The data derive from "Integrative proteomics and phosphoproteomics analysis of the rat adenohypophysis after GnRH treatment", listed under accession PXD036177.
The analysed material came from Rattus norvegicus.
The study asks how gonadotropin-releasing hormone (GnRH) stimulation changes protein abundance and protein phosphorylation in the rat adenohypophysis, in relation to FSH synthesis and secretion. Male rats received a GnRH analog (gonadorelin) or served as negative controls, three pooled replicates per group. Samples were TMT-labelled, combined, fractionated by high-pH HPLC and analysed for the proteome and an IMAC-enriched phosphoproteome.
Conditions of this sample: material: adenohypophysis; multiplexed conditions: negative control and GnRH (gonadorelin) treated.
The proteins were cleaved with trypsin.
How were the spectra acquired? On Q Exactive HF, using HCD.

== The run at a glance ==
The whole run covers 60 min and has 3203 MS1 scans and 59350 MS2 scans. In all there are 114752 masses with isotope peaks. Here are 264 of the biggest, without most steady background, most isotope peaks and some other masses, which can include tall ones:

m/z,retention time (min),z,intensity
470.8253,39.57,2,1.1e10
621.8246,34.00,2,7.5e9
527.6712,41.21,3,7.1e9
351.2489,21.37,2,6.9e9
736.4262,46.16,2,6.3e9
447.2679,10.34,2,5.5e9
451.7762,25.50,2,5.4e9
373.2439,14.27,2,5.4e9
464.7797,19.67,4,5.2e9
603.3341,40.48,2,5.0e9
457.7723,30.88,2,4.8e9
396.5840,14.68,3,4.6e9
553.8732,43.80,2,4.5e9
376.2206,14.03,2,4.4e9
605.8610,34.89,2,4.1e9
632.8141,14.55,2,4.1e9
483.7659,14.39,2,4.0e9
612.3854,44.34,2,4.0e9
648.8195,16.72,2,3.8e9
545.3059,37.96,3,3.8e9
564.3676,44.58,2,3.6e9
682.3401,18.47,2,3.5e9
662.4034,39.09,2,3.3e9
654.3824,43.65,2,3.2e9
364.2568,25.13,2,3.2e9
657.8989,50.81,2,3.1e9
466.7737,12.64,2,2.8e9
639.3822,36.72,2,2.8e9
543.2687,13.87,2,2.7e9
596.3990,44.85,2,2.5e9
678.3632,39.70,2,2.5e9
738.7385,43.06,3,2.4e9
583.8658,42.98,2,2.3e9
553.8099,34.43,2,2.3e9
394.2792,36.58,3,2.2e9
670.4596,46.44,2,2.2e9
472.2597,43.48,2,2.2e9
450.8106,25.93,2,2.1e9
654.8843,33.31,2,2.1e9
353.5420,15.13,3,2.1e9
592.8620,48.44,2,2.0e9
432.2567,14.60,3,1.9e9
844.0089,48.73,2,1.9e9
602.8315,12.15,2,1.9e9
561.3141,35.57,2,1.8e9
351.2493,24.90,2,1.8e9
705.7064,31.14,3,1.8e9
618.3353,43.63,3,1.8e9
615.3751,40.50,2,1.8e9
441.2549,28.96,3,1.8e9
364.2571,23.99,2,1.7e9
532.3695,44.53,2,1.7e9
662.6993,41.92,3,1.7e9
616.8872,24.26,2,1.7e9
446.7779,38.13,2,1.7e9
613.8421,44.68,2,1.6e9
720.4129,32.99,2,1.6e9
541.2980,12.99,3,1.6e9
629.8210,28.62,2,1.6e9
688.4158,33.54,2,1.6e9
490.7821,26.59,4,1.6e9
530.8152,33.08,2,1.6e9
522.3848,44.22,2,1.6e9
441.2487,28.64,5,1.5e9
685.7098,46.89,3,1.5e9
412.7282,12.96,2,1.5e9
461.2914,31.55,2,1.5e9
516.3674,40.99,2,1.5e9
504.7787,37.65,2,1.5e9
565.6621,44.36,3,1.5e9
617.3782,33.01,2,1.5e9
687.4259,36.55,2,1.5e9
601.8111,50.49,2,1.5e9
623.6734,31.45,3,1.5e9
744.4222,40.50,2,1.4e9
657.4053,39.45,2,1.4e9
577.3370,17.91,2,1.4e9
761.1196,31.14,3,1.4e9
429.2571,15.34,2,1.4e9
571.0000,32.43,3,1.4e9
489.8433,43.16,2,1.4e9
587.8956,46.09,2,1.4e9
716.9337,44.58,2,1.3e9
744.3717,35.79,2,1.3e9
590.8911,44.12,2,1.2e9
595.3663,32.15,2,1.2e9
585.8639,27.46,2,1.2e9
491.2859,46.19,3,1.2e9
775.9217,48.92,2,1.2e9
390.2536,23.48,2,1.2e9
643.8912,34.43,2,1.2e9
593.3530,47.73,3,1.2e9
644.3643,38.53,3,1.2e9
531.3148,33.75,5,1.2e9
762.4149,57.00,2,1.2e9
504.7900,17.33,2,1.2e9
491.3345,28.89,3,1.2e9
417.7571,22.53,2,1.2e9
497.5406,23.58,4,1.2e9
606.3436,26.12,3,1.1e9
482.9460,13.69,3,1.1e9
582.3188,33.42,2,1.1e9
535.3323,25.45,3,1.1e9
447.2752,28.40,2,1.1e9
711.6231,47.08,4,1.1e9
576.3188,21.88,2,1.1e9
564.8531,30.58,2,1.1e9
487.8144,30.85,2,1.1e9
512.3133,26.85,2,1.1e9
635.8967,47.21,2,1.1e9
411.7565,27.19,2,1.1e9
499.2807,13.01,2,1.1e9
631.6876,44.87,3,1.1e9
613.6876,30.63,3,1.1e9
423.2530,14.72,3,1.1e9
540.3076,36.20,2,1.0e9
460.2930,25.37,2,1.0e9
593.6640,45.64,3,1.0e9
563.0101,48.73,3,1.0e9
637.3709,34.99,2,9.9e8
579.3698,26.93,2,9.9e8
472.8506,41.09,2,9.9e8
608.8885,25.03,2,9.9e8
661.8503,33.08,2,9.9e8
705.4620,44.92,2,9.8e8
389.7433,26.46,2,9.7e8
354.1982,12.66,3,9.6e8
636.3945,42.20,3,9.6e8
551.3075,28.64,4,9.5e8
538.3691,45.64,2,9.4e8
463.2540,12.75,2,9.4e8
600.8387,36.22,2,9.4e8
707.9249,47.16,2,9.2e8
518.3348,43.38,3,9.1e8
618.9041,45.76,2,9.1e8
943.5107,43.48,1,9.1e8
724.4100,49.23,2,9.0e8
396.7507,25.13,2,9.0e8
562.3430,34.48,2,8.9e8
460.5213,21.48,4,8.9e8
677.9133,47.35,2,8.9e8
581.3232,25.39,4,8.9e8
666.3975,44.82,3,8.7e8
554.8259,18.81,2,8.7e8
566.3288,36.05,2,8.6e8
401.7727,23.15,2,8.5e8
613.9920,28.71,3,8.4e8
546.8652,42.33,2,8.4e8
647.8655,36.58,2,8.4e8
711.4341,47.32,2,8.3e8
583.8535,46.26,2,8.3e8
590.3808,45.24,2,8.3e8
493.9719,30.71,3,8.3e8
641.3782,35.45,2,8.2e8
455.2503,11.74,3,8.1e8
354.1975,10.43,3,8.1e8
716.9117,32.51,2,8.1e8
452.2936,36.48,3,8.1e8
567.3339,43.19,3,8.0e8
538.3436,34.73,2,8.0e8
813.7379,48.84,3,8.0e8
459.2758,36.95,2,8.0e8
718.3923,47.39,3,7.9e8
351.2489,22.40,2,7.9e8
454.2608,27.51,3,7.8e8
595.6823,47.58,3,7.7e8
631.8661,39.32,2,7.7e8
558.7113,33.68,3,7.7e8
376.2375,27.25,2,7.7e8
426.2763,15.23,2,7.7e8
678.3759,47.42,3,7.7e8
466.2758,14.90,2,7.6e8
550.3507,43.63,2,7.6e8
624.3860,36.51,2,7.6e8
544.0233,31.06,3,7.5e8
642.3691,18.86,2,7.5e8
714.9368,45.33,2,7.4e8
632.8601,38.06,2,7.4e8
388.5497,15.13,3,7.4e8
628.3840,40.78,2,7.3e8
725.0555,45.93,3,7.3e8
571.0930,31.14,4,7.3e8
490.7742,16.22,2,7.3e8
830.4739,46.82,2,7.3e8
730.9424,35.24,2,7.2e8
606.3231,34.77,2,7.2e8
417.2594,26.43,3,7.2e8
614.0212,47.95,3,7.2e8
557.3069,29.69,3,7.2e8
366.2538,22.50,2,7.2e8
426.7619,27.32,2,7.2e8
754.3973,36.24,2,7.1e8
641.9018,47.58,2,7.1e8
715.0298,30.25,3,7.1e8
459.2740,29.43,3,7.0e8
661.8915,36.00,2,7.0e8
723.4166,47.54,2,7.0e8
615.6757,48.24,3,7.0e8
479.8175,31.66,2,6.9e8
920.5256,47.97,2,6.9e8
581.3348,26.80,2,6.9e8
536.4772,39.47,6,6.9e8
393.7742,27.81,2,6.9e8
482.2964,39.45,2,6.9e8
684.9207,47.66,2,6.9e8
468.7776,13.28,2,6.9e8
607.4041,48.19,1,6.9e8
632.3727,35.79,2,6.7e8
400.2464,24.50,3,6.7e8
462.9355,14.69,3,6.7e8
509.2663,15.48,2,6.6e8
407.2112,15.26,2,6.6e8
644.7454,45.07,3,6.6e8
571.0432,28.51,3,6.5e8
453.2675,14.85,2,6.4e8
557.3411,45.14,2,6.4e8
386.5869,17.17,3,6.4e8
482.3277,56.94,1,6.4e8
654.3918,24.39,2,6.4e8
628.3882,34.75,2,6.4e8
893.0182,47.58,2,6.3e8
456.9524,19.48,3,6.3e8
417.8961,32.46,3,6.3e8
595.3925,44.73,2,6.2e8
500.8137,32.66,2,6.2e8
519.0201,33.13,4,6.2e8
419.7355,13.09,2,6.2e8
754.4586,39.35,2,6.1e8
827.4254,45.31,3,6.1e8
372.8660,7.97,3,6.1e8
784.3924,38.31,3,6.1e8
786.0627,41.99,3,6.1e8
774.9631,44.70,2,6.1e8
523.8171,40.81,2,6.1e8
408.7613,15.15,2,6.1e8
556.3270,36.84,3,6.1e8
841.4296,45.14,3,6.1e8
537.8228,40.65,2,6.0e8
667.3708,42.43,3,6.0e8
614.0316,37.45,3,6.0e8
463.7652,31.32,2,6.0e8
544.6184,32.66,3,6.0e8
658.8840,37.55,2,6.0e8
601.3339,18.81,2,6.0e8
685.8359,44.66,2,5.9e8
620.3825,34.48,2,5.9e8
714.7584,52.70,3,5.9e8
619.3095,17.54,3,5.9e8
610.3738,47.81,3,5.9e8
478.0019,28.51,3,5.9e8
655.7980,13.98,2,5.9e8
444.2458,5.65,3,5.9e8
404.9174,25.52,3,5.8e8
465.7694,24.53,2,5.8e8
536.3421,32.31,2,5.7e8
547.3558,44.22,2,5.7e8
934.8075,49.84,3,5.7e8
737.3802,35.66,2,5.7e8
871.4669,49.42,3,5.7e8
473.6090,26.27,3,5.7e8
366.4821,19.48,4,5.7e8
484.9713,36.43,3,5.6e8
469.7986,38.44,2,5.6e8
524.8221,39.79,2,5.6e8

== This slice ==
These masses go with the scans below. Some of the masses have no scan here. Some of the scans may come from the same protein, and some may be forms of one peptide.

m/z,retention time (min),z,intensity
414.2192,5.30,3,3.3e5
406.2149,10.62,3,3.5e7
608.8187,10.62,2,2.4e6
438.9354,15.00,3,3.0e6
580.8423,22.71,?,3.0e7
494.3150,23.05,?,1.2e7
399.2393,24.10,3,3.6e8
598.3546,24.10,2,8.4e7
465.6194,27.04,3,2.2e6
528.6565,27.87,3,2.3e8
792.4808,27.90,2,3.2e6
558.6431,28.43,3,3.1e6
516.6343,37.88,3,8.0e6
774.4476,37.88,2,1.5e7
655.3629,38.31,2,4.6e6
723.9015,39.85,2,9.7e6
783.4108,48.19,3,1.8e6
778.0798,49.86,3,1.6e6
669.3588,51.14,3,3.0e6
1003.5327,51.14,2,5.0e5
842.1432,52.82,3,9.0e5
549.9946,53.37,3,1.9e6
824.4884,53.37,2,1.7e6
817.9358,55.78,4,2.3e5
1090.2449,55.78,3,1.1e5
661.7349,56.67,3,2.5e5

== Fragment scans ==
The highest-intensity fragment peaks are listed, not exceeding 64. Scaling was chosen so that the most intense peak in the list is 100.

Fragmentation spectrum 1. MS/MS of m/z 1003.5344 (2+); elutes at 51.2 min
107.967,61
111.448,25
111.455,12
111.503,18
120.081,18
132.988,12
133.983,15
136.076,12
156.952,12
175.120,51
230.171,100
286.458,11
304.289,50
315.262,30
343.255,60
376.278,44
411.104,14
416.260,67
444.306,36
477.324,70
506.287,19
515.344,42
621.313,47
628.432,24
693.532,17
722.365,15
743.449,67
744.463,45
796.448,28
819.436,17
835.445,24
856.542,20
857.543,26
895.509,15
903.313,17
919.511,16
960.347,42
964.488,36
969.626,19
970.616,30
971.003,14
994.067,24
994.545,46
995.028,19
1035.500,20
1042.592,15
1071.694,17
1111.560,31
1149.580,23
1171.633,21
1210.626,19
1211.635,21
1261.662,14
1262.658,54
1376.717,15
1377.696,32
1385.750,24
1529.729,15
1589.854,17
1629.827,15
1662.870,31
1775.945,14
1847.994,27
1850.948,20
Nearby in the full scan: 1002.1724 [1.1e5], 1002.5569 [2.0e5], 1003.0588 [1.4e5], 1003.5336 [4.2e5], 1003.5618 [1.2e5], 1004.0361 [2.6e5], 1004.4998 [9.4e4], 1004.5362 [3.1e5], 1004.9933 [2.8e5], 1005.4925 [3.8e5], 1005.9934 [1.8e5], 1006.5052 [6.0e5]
Rank 1: [TMT6plex]-FEDTLEFVGFDTK[TMT6plex]
Match probability: 0.99
Fragment annotation:
F immonium	120.081
intact tag	230.171
y(1)	376.278
y(2)	477.324
b(2)	506.287
b(3)	621.313
b(4)	722.365
y(5)	796.448
b(5)	835.445
y(6)	895.509
b(6)	964.488
prec-H2O^2	994.545
prec-NH3^2	995.028
y(7)	1042.592
b(7)	1111.560
y(8)	1171.633
b(8)	1210.626
b(8) M+1	1211.635
y(10)	1385.750
b(11)	1529.729
y(12)	1629.827
Likely co-fragmented peptide: [TMT6plex]-LTAIDILTTC[Carbamidomethyl]AADIQR, charge 2, m/z 1002.56; its peaks: y(1) 175.120, b(2) 444.306, b(3) 515.344, b(6) 856.542, b(7) 969.626, y(9) 1035.500, y(11) 1261.662

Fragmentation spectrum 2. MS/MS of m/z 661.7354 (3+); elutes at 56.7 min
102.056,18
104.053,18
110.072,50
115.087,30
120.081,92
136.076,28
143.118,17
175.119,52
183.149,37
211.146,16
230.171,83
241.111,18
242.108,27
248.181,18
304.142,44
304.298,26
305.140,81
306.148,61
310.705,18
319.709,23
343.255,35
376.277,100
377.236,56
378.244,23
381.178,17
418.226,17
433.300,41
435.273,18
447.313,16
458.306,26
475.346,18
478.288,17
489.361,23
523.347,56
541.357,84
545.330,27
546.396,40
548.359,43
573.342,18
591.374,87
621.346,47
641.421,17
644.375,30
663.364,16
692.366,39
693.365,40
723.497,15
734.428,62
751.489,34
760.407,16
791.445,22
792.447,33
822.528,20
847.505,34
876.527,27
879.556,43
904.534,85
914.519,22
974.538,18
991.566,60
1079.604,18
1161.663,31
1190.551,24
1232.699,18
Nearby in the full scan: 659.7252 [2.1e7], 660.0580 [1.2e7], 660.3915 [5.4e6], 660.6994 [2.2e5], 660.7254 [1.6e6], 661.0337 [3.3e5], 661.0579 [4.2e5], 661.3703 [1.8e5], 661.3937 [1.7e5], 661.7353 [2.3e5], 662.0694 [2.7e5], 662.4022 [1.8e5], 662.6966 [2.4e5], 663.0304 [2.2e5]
Rank 1: [TMT6plex]-LPTPIAGLDNTILFLR
Match probability: 0.99
Fragment annotation:
F immonium	120.081
y(1)	175.119
intact tag	230.171
b(1)	343.255
y(3)	435.273
b(3)-H2O	523.347
b(3)	541.357
y(4)	548.359
a(5)	723.497
b(5)	751.489
b(6)	822.528
y(7)	876.527
b(7)	879.556
y(8)-NH3	974.538
y(8)	991.566
y(10)	1161.663
y(11)	1232.699

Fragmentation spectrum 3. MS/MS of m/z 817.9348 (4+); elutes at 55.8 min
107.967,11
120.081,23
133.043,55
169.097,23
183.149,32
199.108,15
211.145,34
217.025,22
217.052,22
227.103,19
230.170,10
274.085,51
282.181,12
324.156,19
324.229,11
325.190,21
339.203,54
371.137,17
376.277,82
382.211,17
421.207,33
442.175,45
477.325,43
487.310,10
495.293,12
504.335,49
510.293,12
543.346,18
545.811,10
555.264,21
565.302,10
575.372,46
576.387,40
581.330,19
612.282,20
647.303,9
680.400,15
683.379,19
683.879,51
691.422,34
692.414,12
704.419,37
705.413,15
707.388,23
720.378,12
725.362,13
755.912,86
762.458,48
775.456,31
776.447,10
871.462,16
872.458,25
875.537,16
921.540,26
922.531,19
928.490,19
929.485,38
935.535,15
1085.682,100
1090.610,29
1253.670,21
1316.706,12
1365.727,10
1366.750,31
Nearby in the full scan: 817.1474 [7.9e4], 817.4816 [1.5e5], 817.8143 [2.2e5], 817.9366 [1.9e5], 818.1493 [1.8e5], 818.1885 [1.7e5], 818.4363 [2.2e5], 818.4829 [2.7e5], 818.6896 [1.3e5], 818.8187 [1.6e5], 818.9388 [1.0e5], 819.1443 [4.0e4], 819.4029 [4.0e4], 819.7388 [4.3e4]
Rank 1: [Acetyl]-AC[Carbamidomethyl]PALGLEVLQPLQPEPPPEPAFAEAQK[TMT6plex]
Match probability: 0.99
Fragment annotation:
F immonium	120.081
C(cam) immonium	133.043
intact tag	230.170
b(2)	274.085
internal PAL	282.181
internal PEP	324.156
internal LQP	339.203
b(3)	371.137
y(1)	376.277
internal PEPP	421.207
b(4)	442.175
y(2)-NH3	487.310
y(2)	504.335
y(8)^2	545.811
b(5)	555.264
internal PLQPE	565.302
y(3)	575.372
internal PALGLE	581.330
b(6)	612.282
internal PEPPPE	647.303
y(4)	704.419
y(11)^2	707.388
b(7)	725.362
y(12)^2	755.912
y(5)	775.456
y(6)	922.531
y(8)	1090.610
y(10)	1316.706

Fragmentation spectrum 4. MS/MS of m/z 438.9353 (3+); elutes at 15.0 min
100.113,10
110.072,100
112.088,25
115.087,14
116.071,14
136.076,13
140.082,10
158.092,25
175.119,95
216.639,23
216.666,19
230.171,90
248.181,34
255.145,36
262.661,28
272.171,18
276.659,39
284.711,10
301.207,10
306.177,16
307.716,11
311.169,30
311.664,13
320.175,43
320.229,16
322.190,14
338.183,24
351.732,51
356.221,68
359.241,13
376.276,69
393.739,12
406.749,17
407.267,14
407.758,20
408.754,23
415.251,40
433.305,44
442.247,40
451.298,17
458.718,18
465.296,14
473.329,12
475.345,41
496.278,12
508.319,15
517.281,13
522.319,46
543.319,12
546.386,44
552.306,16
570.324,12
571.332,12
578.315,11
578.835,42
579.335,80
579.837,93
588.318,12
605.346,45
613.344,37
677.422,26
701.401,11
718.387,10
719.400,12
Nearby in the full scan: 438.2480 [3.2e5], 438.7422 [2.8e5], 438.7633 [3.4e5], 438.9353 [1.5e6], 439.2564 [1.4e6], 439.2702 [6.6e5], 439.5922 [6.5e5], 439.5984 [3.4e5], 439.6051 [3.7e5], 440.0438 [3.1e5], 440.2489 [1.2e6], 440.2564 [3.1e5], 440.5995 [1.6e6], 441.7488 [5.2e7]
Rank 1: [TMT6plex]-K[TMT6plex]DNLNPR
Match probability: 0.95
Fragment annotation:
R-NH3 immonium	112.088
y(1)-NH3	158.092
y(1)	175.119
intact tag	230.171
y(2)-NH3	255.145
y(2)	272.171
b(2)^2	351.732
b(3)^2	408.754
b(4)^2	465.296
b(5)^2	522.319
y(5)	613.344

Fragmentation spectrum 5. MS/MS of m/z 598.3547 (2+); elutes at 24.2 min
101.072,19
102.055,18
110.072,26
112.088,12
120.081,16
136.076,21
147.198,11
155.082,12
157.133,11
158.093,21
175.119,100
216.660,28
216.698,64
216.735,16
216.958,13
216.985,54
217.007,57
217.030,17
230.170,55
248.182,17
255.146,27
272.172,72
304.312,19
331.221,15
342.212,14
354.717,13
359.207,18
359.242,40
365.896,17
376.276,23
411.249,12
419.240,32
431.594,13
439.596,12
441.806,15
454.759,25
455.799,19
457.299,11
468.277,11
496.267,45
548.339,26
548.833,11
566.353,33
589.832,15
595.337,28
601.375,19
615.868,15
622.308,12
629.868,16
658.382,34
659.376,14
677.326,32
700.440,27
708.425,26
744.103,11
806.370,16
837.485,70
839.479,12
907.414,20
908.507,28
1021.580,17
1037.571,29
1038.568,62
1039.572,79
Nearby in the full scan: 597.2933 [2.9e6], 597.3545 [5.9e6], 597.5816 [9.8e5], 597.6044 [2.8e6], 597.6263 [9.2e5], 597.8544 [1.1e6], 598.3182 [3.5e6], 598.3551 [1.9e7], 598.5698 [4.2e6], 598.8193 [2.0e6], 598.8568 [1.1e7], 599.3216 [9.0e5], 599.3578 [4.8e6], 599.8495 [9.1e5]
Rank 1: [TMT6plex]-EHVIEALR
Match probability: 0.99
Fragment annotation:
E immonium	102.055
H immonium	110.072
R-NH3 immonium	112.088
y(1)-NH3	158.093
y(1)	175.119
intact tag	230.170
a(1)	331.221
y(3)-NH3	342.212
b(4)^2	354.717
b(1)	359.207
y(3)	359.242
b(5)^2	419.240
b(6)^2	454.759
a(2)	468.277
b(2)	496.267
prec-NH3^2	589.832
b(3)	595.337
y(5)	601.375
y(6)	700.440
b(4)	708.425
y(7)	837.485
b(6)	908.507
b(7)	1021.580

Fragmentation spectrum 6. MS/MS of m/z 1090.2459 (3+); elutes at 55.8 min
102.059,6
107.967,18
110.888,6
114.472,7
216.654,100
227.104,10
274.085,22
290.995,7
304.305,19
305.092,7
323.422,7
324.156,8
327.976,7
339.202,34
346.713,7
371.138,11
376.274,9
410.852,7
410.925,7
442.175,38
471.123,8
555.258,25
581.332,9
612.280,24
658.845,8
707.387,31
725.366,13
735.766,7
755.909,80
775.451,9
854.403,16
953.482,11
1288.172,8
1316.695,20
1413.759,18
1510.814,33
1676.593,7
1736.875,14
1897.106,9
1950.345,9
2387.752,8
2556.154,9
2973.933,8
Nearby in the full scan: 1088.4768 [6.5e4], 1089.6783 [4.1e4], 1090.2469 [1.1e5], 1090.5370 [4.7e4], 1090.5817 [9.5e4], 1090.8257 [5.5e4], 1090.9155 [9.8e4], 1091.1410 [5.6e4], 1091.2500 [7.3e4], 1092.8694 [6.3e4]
Same neutral mass as scan 3, in a different charge state and at about the same time. Recurring here: that scan's b(5), b(6), b(7), y(1), y(5), y(10), y(11)^2 and y(12)^2.
Rank 1: [Acetyl]-AC[Carbamidomethyl]PALGLEVLQPLQPEPPPEPAFAEAQK[TMT6plex]
Match probability: 0.99
Fragment annotation:
internal PE	227.104
b(2)	274.085
internal PEP	324.156
internal LQP	339.202
b(3)	371.138
y(1)	376.274
b(4)	442.175
b(5)	555.258
internal PALGLE	581.332
b(6)	612.280
y(10)^2	658.845
y(11)^2	707.387
b(7)	725.366
y(12)^2	755.909
y(5)	775.451
b(8)	854.403
b(9)	953.482
y(10)	1316.695
y(11)	1413.759
y(12)	1510.814
y(14)	1736.875

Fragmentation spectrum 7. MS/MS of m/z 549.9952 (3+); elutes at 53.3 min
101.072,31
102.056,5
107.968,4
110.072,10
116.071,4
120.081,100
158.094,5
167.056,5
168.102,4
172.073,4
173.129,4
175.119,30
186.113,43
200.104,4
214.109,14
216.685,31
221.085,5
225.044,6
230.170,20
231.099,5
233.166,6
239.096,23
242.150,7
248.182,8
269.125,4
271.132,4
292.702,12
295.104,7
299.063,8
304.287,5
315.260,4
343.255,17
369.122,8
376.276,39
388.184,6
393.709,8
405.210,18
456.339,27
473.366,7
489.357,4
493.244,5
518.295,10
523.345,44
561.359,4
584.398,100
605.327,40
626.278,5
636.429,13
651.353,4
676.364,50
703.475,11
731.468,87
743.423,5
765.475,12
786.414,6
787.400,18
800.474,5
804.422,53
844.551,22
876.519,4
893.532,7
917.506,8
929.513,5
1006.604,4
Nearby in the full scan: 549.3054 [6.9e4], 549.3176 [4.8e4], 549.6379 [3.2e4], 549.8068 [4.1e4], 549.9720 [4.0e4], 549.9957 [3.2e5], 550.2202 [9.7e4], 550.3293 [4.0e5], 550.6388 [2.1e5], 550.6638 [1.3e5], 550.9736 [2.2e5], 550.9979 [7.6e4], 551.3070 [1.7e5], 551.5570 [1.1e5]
Rank 1: [TMT6plex]-LIQFLQASITER
Match probability: 0.99
Fragment annotation:
Q immonium	101.072
E immonium	102.056
F immonium	120.081
y(1)-NH3	158.094
y(1)	175.119
internal QA	200.104
intact tag	230.170
internal TE	231.099
internal IQ	242.150
a(1)	315.260
b(1)	343.255
y(3)-NH3	388.184
y(7)-H2O^2	393.709
y(3)	405.210
b(2)	456.339
y(4)	518.295
b(3)	584.398
y(5)	605.327
y(6)	676.364
a(4)	703.475
b(4)	731.468
y(7)-H2O	786.414
y(7)-NH3	787.400
y(7)	804.422
b(5)	844.551
y(8)	917.506

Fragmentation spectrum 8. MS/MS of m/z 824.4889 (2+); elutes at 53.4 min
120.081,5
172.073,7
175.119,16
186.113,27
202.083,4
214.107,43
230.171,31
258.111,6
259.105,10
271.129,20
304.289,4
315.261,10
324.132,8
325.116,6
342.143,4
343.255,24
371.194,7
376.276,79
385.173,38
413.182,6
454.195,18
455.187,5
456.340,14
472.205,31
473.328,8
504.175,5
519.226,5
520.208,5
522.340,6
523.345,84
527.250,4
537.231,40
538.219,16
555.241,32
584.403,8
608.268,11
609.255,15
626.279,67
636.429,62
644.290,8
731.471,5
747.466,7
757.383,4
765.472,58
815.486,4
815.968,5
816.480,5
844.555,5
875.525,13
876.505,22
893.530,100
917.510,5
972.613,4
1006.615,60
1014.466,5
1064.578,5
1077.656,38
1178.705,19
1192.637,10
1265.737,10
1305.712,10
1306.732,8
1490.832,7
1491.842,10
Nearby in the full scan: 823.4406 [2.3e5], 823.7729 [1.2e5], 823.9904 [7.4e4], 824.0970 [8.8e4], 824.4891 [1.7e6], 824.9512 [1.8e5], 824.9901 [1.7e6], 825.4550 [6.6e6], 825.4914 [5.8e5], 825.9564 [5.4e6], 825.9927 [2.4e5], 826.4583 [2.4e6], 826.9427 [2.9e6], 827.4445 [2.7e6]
Same neutral mass as scan 7, at another charge and at about the same time. The peaks in common include that scan's b(1), b(2), b(3), b(4), b(5), y(1) and y(8).
Rank 1: [TMT6plex]-LIQFLQASITER
Match probability: 0.90
Fragment annotation:
F immonium	120.081
y(1)	175.119
intact tag	230.171
a(1)	315.261
b(1)	343.255
b(2)	456.340
b(3)	584.403
b(4)	731.471
prec-H2O^2	815.486
prec-NH3^2	815.968
b(5)	844.555
y(8)	917.510
b(6)	972.613
y(9)	1064.578
y(10)	1192.637
y(11)	1305.712

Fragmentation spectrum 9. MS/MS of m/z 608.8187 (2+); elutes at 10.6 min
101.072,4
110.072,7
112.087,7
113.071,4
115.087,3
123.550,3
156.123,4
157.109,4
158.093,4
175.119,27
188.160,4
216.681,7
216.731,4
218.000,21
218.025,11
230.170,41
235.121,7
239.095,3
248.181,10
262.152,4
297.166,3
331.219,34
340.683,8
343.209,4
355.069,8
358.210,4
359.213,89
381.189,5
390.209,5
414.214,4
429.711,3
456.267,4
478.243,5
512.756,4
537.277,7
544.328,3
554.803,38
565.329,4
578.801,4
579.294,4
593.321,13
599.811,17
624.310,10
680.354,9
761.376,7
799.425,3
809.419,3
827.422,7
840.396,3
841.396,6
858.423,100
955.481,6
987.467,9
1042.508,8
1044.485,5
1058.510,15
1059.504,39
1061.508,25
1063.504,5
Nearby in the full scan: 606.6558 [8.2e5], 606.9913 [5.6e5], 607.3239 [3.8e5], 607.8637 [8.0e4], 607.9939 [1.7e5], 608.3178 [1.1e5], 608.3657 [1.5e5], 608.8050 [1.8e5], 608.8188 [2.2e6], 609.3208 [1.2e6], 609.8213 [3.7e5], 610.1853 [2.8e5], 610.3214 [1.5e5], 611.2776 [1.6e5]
Rank 1: [TMT6plex]-EPHSFQSR
Match probability: 0.99
Fragment annotation:
Q immonium	101.072
H immonium	110.072
R-NH3 immonium	112.087
y(1)-H2O	157.109
y(1)-NH3	158.093
y(1)	175.119
intact tag	230.170
internal PH	235.121
y(2)	262.152
a(1)	331.219
b(4)^2	340.683
b(1)	359.213
y(6)^2	381.189
y(3)	390.209
b(5)^2	414.214
y(7)^2	429.711
b(2)	456.267
b(6)^2	478.243
b(7)-H2O^2	512.756
y(4)	537.277
a(3)	565.329
b(3)	593.321
prec-H2O^2	599.811
y(5)	624.310
b(4)	680.354
y(6)	761.376
a(5)	799.425
b(5)-H2O	809.419
b(5)	827.422
y(7)-H2O	840.396
y(7)-NH3	841.396
y(7)	858.423
b(6)	955.481
b(7)	1042.508

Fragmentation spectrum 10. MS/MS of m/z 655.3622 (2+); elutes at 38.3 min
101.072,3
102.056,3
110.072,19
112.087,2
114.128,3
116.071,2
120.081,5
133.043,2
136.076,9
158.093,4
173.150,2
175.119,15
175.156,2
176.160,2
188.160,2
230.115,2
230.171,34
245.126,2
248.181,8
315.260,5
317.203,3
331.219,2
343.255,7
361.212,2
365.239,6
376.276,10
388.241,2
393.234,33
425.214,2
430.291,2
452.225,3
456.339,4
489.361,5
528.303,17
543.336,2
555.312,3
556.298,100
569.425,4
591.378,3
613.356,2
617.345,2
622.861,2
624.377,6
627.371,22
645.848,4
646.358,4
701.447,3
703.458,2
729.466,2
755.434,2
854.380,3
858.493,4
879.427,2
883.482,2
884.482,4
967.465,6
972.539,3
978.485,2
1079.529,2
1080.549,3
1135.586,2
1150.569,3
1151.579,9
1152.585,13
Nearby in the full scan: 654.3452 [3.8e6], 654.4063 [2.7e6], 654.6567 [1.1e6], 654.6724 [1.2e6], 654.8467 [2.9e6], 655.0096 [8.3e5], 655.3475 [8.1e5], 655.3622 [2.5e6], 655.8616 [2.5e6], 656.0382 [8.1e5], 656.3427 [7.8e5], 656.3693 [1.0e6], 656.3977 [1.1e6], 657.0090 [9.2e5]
Rank 1: [TMT6plex]-ILLC[Carbamidomethyl]ENYR
Match probability: 0.99
Fragment annotation:
E immonium	102.056
R-NH3 immonium	112.087
C(cam) immonium	133.043
Y immonium	136.076
y(1)-NH3	158.093
y(1)	175.119
intact tag	230.171
a(1)	315.260
b(1)	343.255
y(3)	452.225
b(2)	456.339
b(3)	569.425
prec-H2O^2	646.358
y(6)	854.380
b(5)	858.493
y(7)	967.465
b(6)	972.539
b(7)	1135.586

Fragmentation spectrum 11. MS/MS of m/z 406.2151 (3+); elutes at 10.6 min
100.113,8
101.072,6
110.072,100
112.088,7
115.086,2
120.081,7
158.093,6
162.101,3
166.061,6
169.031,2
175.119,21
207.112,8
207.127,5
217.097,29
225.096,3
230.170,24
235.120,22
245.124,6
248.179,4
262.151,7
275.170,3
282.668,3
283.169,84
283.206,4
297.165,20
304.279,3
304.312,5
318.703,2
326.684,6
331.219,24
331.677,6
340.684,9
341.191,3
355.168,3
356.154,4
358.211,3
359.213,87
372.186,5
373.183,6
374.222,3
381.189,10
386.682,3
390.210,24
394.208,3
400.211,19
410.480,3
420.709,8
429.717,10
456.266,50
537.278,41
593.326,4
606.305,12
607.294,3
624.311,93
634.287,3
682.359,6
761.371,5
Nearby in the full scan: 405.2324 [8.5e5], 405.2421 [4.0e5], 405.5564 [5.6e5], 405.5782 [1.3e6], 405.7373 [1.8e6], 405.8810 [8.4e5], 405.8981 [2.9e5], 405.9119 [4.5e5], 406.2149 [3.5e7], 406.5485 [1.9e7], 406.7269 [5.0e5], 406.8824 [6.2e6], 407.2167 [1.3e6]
Same neutral mass as scan 9, in a different charge state and at about the same time. Shared peaks include scan 9's y(1), y(2), y(3), y(4), y(5), y(6), y(6)^2 and y(7)^2.
Rank 1: [TMT6plex]-EPHSFQSR
Match probability: 0.99
Fragment annotation:
Q immonium	101.072
H immonium	110.072
R-NH3 immonium	112.088
F immonium	120.081
y(1)-NH3	158.093
y(1)	175.119
internal HS	225.096
intact tag	230.170
internal PH	235.120
y(2)-NH3	245.124
y(2)	262.151
b(3)^2	297.165
a(1)	331.219
b(4)-H2O^2	331.677
b(4)^2	340.684
b(1)	359.213
y(6)-H2O^2	372.186
y(3)-NH3	373.183
y(6)^2	381.189
y(3)	390.210
prec-H2O^3	400.211
y(7)-H2O^2	420.709
y(7)^2	429.717
b(2)	456.266
y(4)	537.278
b(3)	593.326
y(5)-H2O	606.305
y(5)	624.311
y(6)	761.371

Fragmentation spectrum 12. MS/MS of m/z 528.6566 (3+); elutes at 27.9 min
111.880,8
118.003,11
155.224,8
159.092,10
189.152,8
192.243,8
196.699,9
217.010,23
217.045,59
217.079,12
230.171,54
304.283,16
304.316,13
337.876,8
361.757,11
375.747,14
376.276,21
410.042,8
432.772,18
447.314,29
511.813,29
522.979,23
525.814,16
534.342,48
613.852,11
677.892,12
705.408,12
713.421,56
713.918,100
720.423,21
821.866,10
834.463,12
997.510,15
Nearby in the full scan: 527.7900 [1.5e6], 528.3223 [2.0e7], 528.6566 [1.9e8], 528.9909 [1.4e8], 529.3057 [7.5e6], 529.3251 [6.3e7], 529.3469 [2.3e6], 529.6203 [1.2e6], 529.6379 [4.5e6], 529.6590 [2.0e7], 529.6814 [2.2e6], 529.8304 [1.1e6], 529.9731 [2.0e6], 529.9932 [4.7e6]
Rank 1: [TMT6plex]-K[TMT6plex]YNWSAK[TMT6plex]
Match probability: 0.99
Fragment annotation:
W immonium	159.092
intact tag	230.171
b(2)^2	375.747
y(1)	376.276
b(3)^2	432.772
y(2)	447.314
prec-NH3^3	522.979
b(4)^2	525.814
y(3)	534.342
y(4)	720.423
y(5)	834.463

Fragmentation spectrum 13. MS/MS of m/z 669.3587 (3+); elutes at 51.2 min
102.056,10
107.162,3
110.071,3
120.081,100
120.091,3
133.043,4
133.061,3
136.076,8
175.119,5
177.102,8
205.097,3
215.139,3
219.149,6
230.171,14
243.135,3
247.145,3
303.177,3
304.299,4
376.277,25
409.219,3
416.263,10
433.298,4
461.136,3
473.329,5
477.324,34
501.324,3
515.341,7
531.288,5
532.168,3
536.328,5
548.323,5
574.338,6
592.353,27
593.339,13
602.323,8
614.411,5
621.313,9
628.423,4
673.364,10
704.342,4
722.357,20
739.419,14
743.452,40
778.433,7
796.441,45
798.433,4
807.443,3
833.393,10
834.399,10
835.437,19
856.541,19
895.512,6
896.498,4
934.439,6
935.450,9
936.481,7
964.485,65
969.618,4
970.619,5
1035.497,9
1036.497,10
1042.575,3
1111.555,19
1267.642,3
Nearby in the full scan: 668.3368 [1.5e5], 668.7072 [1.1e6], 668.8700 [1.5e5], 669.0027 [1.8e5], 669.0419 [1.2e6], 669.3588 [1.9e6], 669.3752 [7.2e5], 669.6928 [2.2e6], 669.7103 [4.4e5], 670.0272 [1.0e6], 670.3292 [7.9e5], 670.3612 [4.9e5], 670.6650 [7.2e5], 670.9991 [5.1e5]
Same neutral mass as scan 1, in a different charge state and at about the same time. The peaks in common include that scan's b(5), b(6), b(7), y(1), y(2), y(5), y(6) and y(7).
Rank 1: [TMT6plex]-FEDTLEFVGFDTK[TMT6plex]
Match probability: 0.99
Fragment annotation:
E immonium	102.056
F immonium	120.081
internal GF-CO	177.102
internal GF	205.097
internal TL	215.139
internal FV-CO	219.149
intact tag	230.171
internal LE	243.135
internal FV	247.145
y(1)	376.277
y(2)	477.324
y(3)-H2O	574.338
y(3)	592.353
b(3)	621.313
b(4)-H2O	704.342
b(4)	722.357
y(4)	739.419
y(5)-H2O	778.433
y(5)	796.441
a(5)	807.443
b(5)	835.437
y(6)	895.512
b(6)	964.485
y(7)	1042.575
b(7)	1111.555
b(9)	1267.642
Likely co-fragmented peptide: [TMT6plex]-LTAIDILTTC[Carbamidomethyl]AADIQR, charge 3, m/z 668.71; its peaks: y(1) 175.119, y(2) 303.177, y(3) 416.263, b(3) 515.341, y(4) 531.288, y(5) 602.323, b(4) 628.423, y(6) 673.364, b(5) 743.452, y(7) 833.393, b(6) 856.541, y(8) 934.439, b(7) 969.618, y(9) 1035.497

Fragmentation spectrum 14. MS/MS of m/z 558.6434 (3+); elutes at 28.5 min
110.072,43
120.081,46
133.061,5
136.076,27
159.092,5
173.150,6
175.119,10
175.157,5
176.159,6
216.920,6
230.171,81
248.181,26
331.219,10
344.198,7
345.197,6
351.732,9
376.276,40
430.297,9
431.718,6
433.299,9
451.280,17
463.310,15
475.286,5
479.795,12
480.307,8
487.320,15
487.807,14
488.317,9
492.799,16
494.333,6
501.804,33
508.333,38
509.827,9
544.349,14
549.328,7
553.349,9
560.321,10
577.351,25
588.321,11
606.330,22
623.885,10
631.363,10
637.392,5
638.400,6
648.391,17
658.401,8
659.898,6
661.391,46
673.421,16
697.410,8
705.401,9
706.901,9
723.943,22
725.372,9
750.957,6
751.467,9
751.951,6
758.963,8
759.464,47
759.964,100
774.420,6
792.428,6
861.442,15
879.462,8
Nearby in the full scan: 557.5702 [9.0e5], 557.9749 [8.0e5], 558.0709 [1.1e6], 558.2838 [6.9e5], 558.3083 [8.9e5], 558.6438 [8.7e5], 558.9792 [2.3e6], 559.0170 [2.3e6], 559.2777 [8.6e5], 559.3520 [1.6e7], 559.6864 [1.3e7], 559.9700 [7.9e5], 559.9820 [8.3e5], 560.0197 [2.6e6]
Rank 1: [TMT6plex]-SSTTVSSFANSK[TMT6plex]
Match probability: 0.99
Fragment annotation:
F immonium	120.081
intact tag	230.171
y(1)	376.276
y(2)	463.310
y(3)-NH3	560.321
y(3)	577.351
b(4)-H2O	588.321
b(4)	606.330
y(4)-NH3	631.363
y(4)	648.391
b(5)	705.401
b(6)-H2O	774.420
b(6)	792.428
b(7)-H2O	861.442
b(7)	879.462

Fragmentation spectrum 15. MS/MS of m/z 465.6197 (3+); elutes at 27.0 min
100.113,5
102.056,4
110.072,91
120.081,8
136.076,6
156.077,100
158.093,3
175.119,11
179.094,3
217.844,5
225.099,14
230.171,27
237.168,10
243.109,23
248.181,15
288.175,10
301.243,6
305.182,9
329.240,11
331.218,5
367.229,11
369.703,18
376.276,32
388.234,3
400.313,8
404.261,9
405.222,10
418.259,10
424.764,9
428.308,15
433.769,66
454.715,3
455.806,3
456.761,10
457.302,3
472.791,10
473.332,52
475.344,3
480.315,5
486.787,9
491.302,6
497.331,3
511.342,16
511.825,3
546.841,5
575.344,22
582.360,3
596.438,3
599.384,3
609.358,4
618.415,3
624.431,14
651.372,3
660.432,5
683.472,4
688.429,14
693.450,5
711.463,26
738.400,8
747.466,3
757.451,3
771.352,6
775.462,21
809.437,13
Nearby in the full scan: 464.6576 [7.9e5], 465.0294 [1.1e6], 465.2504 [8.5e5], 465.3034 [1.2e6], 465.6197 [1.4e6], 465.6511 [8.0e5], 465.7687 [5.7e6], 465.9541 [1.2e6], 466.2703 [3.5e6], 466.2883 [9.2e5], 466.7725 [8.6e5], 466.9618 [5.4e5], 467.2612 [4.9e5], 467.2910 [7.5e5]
Rank 1: [TMT6plex]-HIEEALPK[TMT6plex]
Match probability: 0.99
Fragment annotation:
E immonium	102.056
H immonium	110.072
intact tag	230.171
y(2)^2	237.168
b(3)^2	305.182
b(1)	367.229
b(4)^2	369.703
y(1)	376.276
b(5)^2	405.222
y(2)	473.332
b(2)	480.315
b(3)	609.358
b(4)	738.400
b(5)	809.437

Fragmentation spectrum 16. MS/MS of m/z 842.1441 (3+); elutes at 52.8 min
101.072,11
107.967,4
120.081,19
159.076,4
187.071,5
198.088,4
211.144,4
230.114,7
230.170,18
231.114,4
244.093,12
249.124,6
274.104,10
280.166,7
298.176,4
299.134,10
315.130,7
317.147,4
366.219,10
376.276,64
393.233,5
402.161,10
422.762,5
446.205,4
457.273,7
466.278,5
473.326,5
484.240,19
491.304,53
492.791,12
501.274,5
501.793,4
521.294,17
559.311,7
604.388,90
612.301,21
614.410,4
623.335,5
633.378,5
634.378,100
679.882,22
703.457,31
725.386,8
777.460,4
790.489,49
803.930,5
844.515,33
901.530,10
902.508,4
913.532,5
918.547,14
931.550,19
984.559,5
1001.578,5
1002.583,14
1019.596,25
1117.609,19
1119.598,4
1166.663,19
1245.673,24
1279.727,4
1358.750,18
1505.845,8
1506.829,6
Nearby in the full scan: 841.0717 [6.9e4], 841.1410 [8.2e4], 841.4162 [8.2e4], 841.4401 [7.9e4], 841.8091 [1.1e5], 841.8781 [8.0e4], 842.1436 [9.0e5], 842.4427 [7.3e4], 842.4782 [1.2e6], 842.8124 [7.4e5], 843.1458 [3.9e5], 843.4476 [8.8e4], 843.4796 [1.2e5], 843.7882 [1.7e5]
Rank 1: [TMT6plex]-YQIPLSADQLFTQSVLDK[TMT6plex]
Match probability: 0.99
Fragment annotation:
Q immonium	101.072
F immonium	120.081
internal SA	159.076
internal AD	187.071
internal IP	211.144
internal TQ	230.114
intact tag	230.170
internal FT-H2O	231.114
internal DQ	244.093
internal FT	249.124
internal SAD	274.104
internal PLS-H2O	280.166
internal PLS	298.176
internal TQS-H2O	299.134
internal ADQ	315.130
internal TQS	317.147
y(1)	376.276
b(1)	393.233
internal SADQ	402.161
internal PLSAD	484.240
y(2)	491.304
y(7)-NH3^2	501.793
b(2)	521.294
y(3)	604.388
internal PLSADQ	612.301
b(3)	634.378
y(4)	703.457
y(5)	790.489
b(5)	844.515
b(6)-H2O	913.532
y(6)	918.547
b(6)	931.550
y(7)-H2O	1001.578
b(7)	1002.583
y(7)	1019.596
b(8)	1117.609
y(8)	1166.663
b(9)	1245.673
b(10)	1358.750

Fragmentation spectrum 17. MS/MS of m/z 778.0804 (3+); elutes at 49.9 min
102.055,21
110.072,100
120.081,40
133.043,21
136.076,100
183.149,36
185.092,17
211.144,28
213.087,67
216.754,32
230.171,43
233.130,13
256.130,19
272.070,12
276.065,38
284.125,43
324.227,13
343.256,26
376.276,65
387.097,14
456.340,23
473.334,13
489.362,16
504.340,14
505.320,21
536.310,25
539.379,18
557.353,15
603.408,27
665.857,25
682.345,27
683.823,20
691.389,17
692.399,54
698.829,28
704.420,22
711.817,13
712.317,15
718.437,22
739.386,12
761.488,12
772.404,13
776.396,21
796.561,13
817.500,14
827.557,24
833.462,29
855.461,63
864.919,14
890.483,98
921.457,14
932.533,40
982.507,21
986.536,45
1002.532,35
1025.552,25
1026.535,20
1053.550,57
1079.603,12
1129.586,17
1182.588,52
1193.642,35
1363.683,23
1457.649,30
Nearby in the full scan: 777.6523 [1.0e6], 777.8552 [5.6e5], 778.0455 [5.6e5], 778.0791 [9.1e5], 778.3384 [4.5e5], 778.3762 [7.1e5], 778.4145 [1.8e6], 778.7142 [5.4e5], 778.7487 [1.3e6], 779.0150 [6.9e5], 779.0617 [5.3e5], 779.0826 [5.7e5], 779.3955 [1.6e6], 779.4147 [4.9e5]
Rank 1: [TMT6plex]-EVVFLDFNHFYGMQK[TMT6plex]
Match probability: 0.99
Fragment annotation:
E immonium	102.055
H immonium	110.072
F immonium	120.081
Y immonium	136.076
intact tag	230.171
y(1)	376.276
y(2)	504.340
b(3)	557.353
b(9)^2	665.857
y(4)	692.399
b(4)	704.420
b(10)^2	739.386
prec-NH3^3	772.404
b(5)	817.500
y(5)	855.461
b(6)	932.533
y(6)	1002.532
b(7)	1079.603
b(8)	1193.642

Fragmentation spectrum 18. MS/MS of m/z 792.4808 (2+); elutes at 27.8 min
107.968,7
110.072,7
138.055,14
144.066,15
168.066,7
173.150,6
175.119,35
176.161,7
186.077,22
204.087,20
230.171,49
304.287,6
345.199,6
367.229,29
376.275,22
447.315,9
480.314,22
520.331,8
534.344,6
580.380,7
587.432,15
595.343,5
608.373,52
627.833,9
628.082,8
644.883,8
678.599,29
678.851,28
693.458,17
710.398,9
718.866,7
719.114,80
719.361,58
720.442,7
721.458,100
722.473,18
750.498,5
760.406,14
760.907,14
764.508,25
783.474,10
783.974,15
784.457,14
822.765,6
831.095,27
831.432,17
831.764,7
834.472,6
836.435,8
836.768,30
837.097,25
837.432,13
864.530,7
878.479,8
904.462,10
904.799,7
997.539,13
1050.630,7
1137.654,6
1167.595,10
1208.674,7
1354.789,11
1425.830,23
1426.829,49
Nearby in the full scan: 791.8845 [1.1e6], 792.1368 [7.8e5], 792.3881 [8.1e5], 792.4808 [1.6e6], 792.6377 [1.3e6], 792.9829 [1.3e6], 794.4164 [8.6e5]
Same neutral mass as scan 12, in a different charge state and at about the same time. Recurring here: scan 12's y(1), y(2), y(3) and y(5).
Rank 1: [TMT6plex]-K[TMT6plex]YNWSAK[TMT6plex]
Match probability: 0.90
Fragment annotation:
intact tag	230.171
y(1)	376.275
y(2)	447.315
y(3)	534.344
b(1)	587.432
y(4)	720.442
b(2)	750.498
prec-H2O^2	783.474
prec-NH3^2	783.974
y(5)	834.472
b(3)	864.530
y(6)	997.539
b(4)	1050.630
b(5)	1137.654
b(6)	1208.674

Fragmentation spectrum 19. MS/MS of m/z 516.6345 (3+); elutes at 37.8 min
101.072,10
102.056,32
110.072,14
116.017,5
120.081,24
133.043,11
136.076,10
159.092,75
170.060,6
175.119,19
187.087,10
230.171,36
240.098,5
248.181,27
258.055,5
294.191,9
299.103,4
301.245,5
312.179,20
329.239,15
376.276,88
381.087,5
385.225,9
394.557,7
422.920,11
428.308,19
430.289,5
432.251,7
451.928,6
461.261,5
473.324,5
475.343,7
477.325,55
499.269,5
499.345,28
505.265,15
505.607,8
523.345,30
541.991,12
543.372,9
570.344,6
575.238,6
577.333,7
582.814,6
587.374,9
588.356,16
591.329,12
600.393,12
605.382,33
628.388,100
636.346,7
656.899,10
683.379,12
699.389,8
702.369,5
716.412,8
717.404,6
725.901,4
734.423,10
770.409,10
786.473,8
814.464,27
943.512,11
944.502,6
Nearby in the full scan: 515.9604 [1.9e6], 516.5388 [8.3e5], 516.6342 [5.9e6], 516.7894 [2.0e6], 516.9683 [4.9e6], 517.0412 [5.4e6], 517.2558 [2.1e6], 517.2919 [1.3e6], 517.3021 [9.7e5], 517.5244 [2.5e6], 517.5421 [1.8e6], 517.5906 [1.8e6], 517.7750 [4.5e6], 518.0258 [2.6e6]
Rank 1: [TMT6plex]-VVAEWEQTK[TMT6plex]
Match probability: 0.99
Fragment annotation:
Q immonium	101.072
E immonium	102.056
W immonium	159.092
intact tag	230.171
y(3)-H2O^2	294.191
a(1)	301.245
b(1)	329.239
y(1)	376.276
b(2)	428.308
y(2)	477.325
b(3)	499.345
y(3)-H2O	587.374
y(3)-NH3	588.356
a(4)	600.393
y(3)	605.382
b(4)	628.388
y(4)-H2O	716.412
y(4)-NH3	717.404
y(4)	734.423
a(5)	786.473
b(5)	814.464
b(6)	943.512

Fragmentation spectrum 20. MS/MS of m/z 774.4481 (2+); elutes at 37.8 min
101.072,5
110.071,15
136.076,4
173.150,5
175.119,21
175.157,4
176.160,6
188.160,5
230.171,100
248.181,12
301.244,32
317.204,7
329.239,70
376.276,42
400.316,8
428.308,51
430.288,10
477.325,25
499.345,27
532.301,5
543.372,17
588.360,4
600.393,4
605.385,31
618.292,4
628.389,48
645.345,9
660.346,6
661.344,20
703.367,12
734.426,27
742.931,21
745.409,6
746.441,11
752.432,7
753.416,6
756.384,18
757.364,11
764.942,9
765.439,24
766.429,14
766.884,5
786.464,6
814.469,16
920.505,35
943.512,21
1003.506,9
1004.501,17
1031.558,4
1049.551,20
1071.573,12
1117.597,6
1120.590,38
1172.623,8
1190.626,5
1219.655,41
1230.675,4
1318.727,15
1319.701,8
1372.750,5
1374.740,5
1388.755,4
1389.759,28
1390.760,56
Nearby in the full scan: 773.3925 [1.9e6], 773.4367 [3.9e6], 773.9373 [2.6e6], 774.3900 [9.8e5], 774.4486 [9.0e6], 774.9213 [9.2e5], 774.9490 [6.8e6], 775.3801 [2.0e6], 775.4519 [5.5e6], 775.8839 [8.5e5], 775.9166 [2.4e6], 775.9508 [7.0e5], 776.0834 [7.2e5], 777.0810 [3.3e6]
The same neutral mass as scan 19, in a different charge state and at about the same time. The peaks in common include scan 19's b(3), b(4), b(5), b(6), y(1), y(2), y(3) and y(4).
Rank 1: [TMT6plex]-VVAEWEQTK[TMT6plex]
Match probability: 0.99
Fragment annotation:
Q immonium	101.072
intact tag	230.171
a(1)	301.244
b(1)	329.239
y(1)	376.276
a(2)	400.316
b(2)	428.308
y(2)	477.325
b(3)	499.345
y(3)-NH3	588.360
a(4)	600.393
y(3)	605.385
b(4)	628.389
y(4)	734.426
prec-H2O^2	765.439
b(5)	814.469
y(5)	920.505
b(6)	943.512
y(6)	1049.551
b(7)	1071.573
y(7)	1120.590
b(8)	1172.623
y(8)	1219.655

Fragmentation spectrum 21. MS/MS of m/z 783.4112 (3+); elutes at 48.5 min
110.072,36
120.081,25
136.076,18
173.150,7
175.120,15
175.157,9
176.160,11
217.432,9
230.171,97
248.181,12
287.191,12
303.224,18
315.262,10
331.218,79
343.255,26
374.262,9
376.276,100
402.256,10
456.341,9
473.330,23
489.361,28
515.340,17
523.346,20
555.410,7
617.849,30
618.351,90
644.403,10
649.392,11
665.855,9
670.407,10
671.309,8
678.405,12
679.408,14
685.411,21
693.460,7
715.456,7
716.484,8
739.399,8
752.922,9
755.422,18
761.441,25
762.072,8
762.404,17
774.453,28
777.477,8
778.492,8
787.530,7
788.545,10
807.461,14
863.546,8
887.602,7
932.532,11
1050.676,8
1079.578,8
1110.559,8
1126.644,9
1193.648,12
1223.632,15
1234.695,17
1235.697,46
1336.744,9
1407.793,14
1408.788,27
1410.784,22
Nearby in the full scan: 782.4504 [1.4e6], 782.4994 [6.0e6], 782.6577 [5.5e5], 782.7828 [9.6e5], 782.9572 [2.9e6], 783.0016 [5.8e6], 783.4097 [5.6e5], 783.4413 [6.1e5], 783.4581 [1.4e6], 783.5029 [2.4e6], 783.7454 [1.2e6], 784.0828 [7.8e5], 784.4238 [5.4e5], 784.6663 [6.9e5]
Relative to scan 17, the neutral mass is about 15.99 Da heavier. Shared peaks include that scan's b(6), b(8), b(9)^2, b(10)^2 and y(1).
Rank 1: [TMT6plex]-EVVFLDFNHFYGM[Oxidation]QK[TMT6plex]
Match probability: 0.90
Fragment annotation:
H immonium	110.072
F immonium	120.081
Y immonium	136.076
intact tag	230.171
a(1)	331.218
y(1)	376.276
b(9)^2	665.855
b(10)^2	739.399
y(5)-CH4SO	807.461
b(6)	932.532
b(8)	1193.648

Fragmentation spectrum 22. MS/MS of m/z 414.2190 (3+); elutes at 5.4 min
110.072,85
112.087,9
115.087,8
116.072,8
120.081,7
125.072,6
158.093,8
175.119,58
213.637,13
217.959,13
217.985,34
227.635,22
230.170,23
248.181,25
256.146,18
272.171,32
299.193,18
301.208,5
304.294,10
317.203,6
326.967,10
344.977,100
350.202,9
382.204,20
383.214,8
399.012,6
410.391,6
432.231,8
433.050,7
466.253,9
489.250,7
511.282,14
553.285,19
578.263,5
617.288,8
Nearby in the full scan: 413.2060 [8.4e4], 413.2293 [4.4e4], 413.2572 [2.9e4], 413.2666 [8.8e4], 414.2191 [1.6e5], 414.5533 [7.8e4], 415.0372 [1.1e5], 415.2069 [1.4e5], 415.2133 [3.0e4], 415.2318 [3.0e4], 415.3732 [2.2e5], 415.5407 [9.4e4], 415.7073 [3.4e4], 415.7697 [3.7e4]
Rank 1: [TMT6plex]-SHGLSM[Oxidation]AHR
Match probability: 0.98
Fragment annotation:
H immonium	110.072
R-NH3 immonium	112.087
y(1)-NH3	158.093
y(1)	175.119
b(2)^2	227.635
intact tag	230.170
b(3)^2	256.146
b(1)	317.203
y(3)	383.214
y(4)-CH4SO	466.253
b(3)	511.282
y(5)-CH4SO	553.285
y(5)	617.288

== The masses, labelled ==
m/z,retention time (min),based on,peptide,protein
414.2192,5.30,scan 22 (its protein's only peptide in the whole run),[TMT6plex]-SHGLSM[Oxidation]AHR,Ints6 (rests on one peptide)
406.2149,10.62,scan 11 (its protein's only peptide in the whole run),[TMT6plex]-EPHSFQSR,Myg1 (rests on one peptide)
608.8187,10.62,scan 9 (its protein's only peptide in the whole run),[TMT6plex]-EPHSFQSR,Myg1 (rests on one peptide)
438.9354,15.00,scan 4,[TMT6plex]-K[TMT6plex]DNLNPR,Helz
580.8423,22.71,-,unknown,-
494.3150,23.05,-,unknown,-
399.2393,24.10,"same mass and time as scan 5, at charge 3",[TMT6plex]-EHVIEALR,Rpl10
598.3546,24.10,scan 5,[TMT6plex]-EHVIEALR,Rpl10
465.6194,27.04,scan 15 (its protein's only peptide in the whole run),[TMT6plex]-HIEEALPK[TMT6plex],Ifit1bl (rests on one peptide)
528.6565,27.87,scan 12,[TMT6plex]-K[TMT6plex]YNWSAK[TMT6plex],Rpl37
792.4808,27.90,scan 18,[TMT6plex]-K[TMT6plex]YNWSAK[TMT6plex],Rpl37
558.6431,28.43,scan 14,[TMT6plex]-SSTTVSSFANSK[TMT6plex],Cul4b
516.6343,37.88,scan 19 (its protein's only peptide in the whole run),[TMT6plex]-VVAEWEQTK[TMT6plex],Tmem130 (rests on one peptide)
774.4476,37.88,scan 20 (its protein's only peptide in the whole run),[TMT6plex]-VVAEWEQTK[TMT6plex],Tmem130 (rests on one peptide)
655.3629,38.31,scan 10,[TMT6plex]-ILLC[Carbamidomethyl]ENYR,Helz
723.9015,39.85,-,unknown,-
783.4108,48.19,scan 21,[TMT6plex]-EVVFLDFNHFYGM[Oxidation]QK[TMT6plex],Plcxd3
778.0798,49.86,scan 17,[TMT6plex]-EVVFLDFNHFYGMQK[TMT6plex],Plcxd3
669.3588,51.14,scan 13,[TMT6plex]-FEDTLEFVGFDTK[TMT6plex],Cul4b
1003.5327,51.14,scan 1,[TMT6plex]-FEDTLEFVGFDTK[TMT6plex],Cul4b
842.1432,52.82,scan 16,[TMT6plex]-YQIPLSADQLFTQSVLDK[TMT6plex],Helz
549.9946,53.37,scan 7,[TMT6plex]-LIQFLQASITER,Plcxd3
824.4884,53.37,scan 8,[TMT6plex]-LIQFLQASITER,Plcxd3
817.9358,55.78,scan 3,[Acetyl]-AC[Carbamidomethyl]PALGLEVLQPLQPEPPPEPAFAEAQK[TMT6plex],Limch1
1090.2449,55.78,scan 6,[Acetyl]-AC[Carbamidomethyl]PALGLEVLQPLQPEPPPEPAFAEAQK[TMT6plex],Limch1
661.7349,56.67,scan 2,[TMT6plex]-LPTPIAGLDNTILFLR,Limch1

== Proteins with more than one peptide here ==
- Scans 1, 13 and 14: 2 peptides of Cullin-4B (Cul4b, A6JMK5). These scans cover residues 177-189 and 237-248 of its 971 residues.
- Scans 2, 3 and 6: 2 peptides of LIM and calponin homology domains 1 (Limch1, A0A8I5XVC5). These scans cover residues 2-29 and 72-87 of its 1561 residues.
- Scans 4, 10 and 16: 3 peptides of Helicase with zinc finger (Helz, A0A8I6AMR5). These scans cover residues 449-466, 877-884 and 1351-1357 of its 1980 residues.
- Scans 7, 8, 17 and 21: 2 peptides of Phosphatidylinositol-specific phospholipase C, X domain containing 3 (Plcxd3, D4A1H2). These scans cover residues 138-152 and 225-236 of its 321 residues.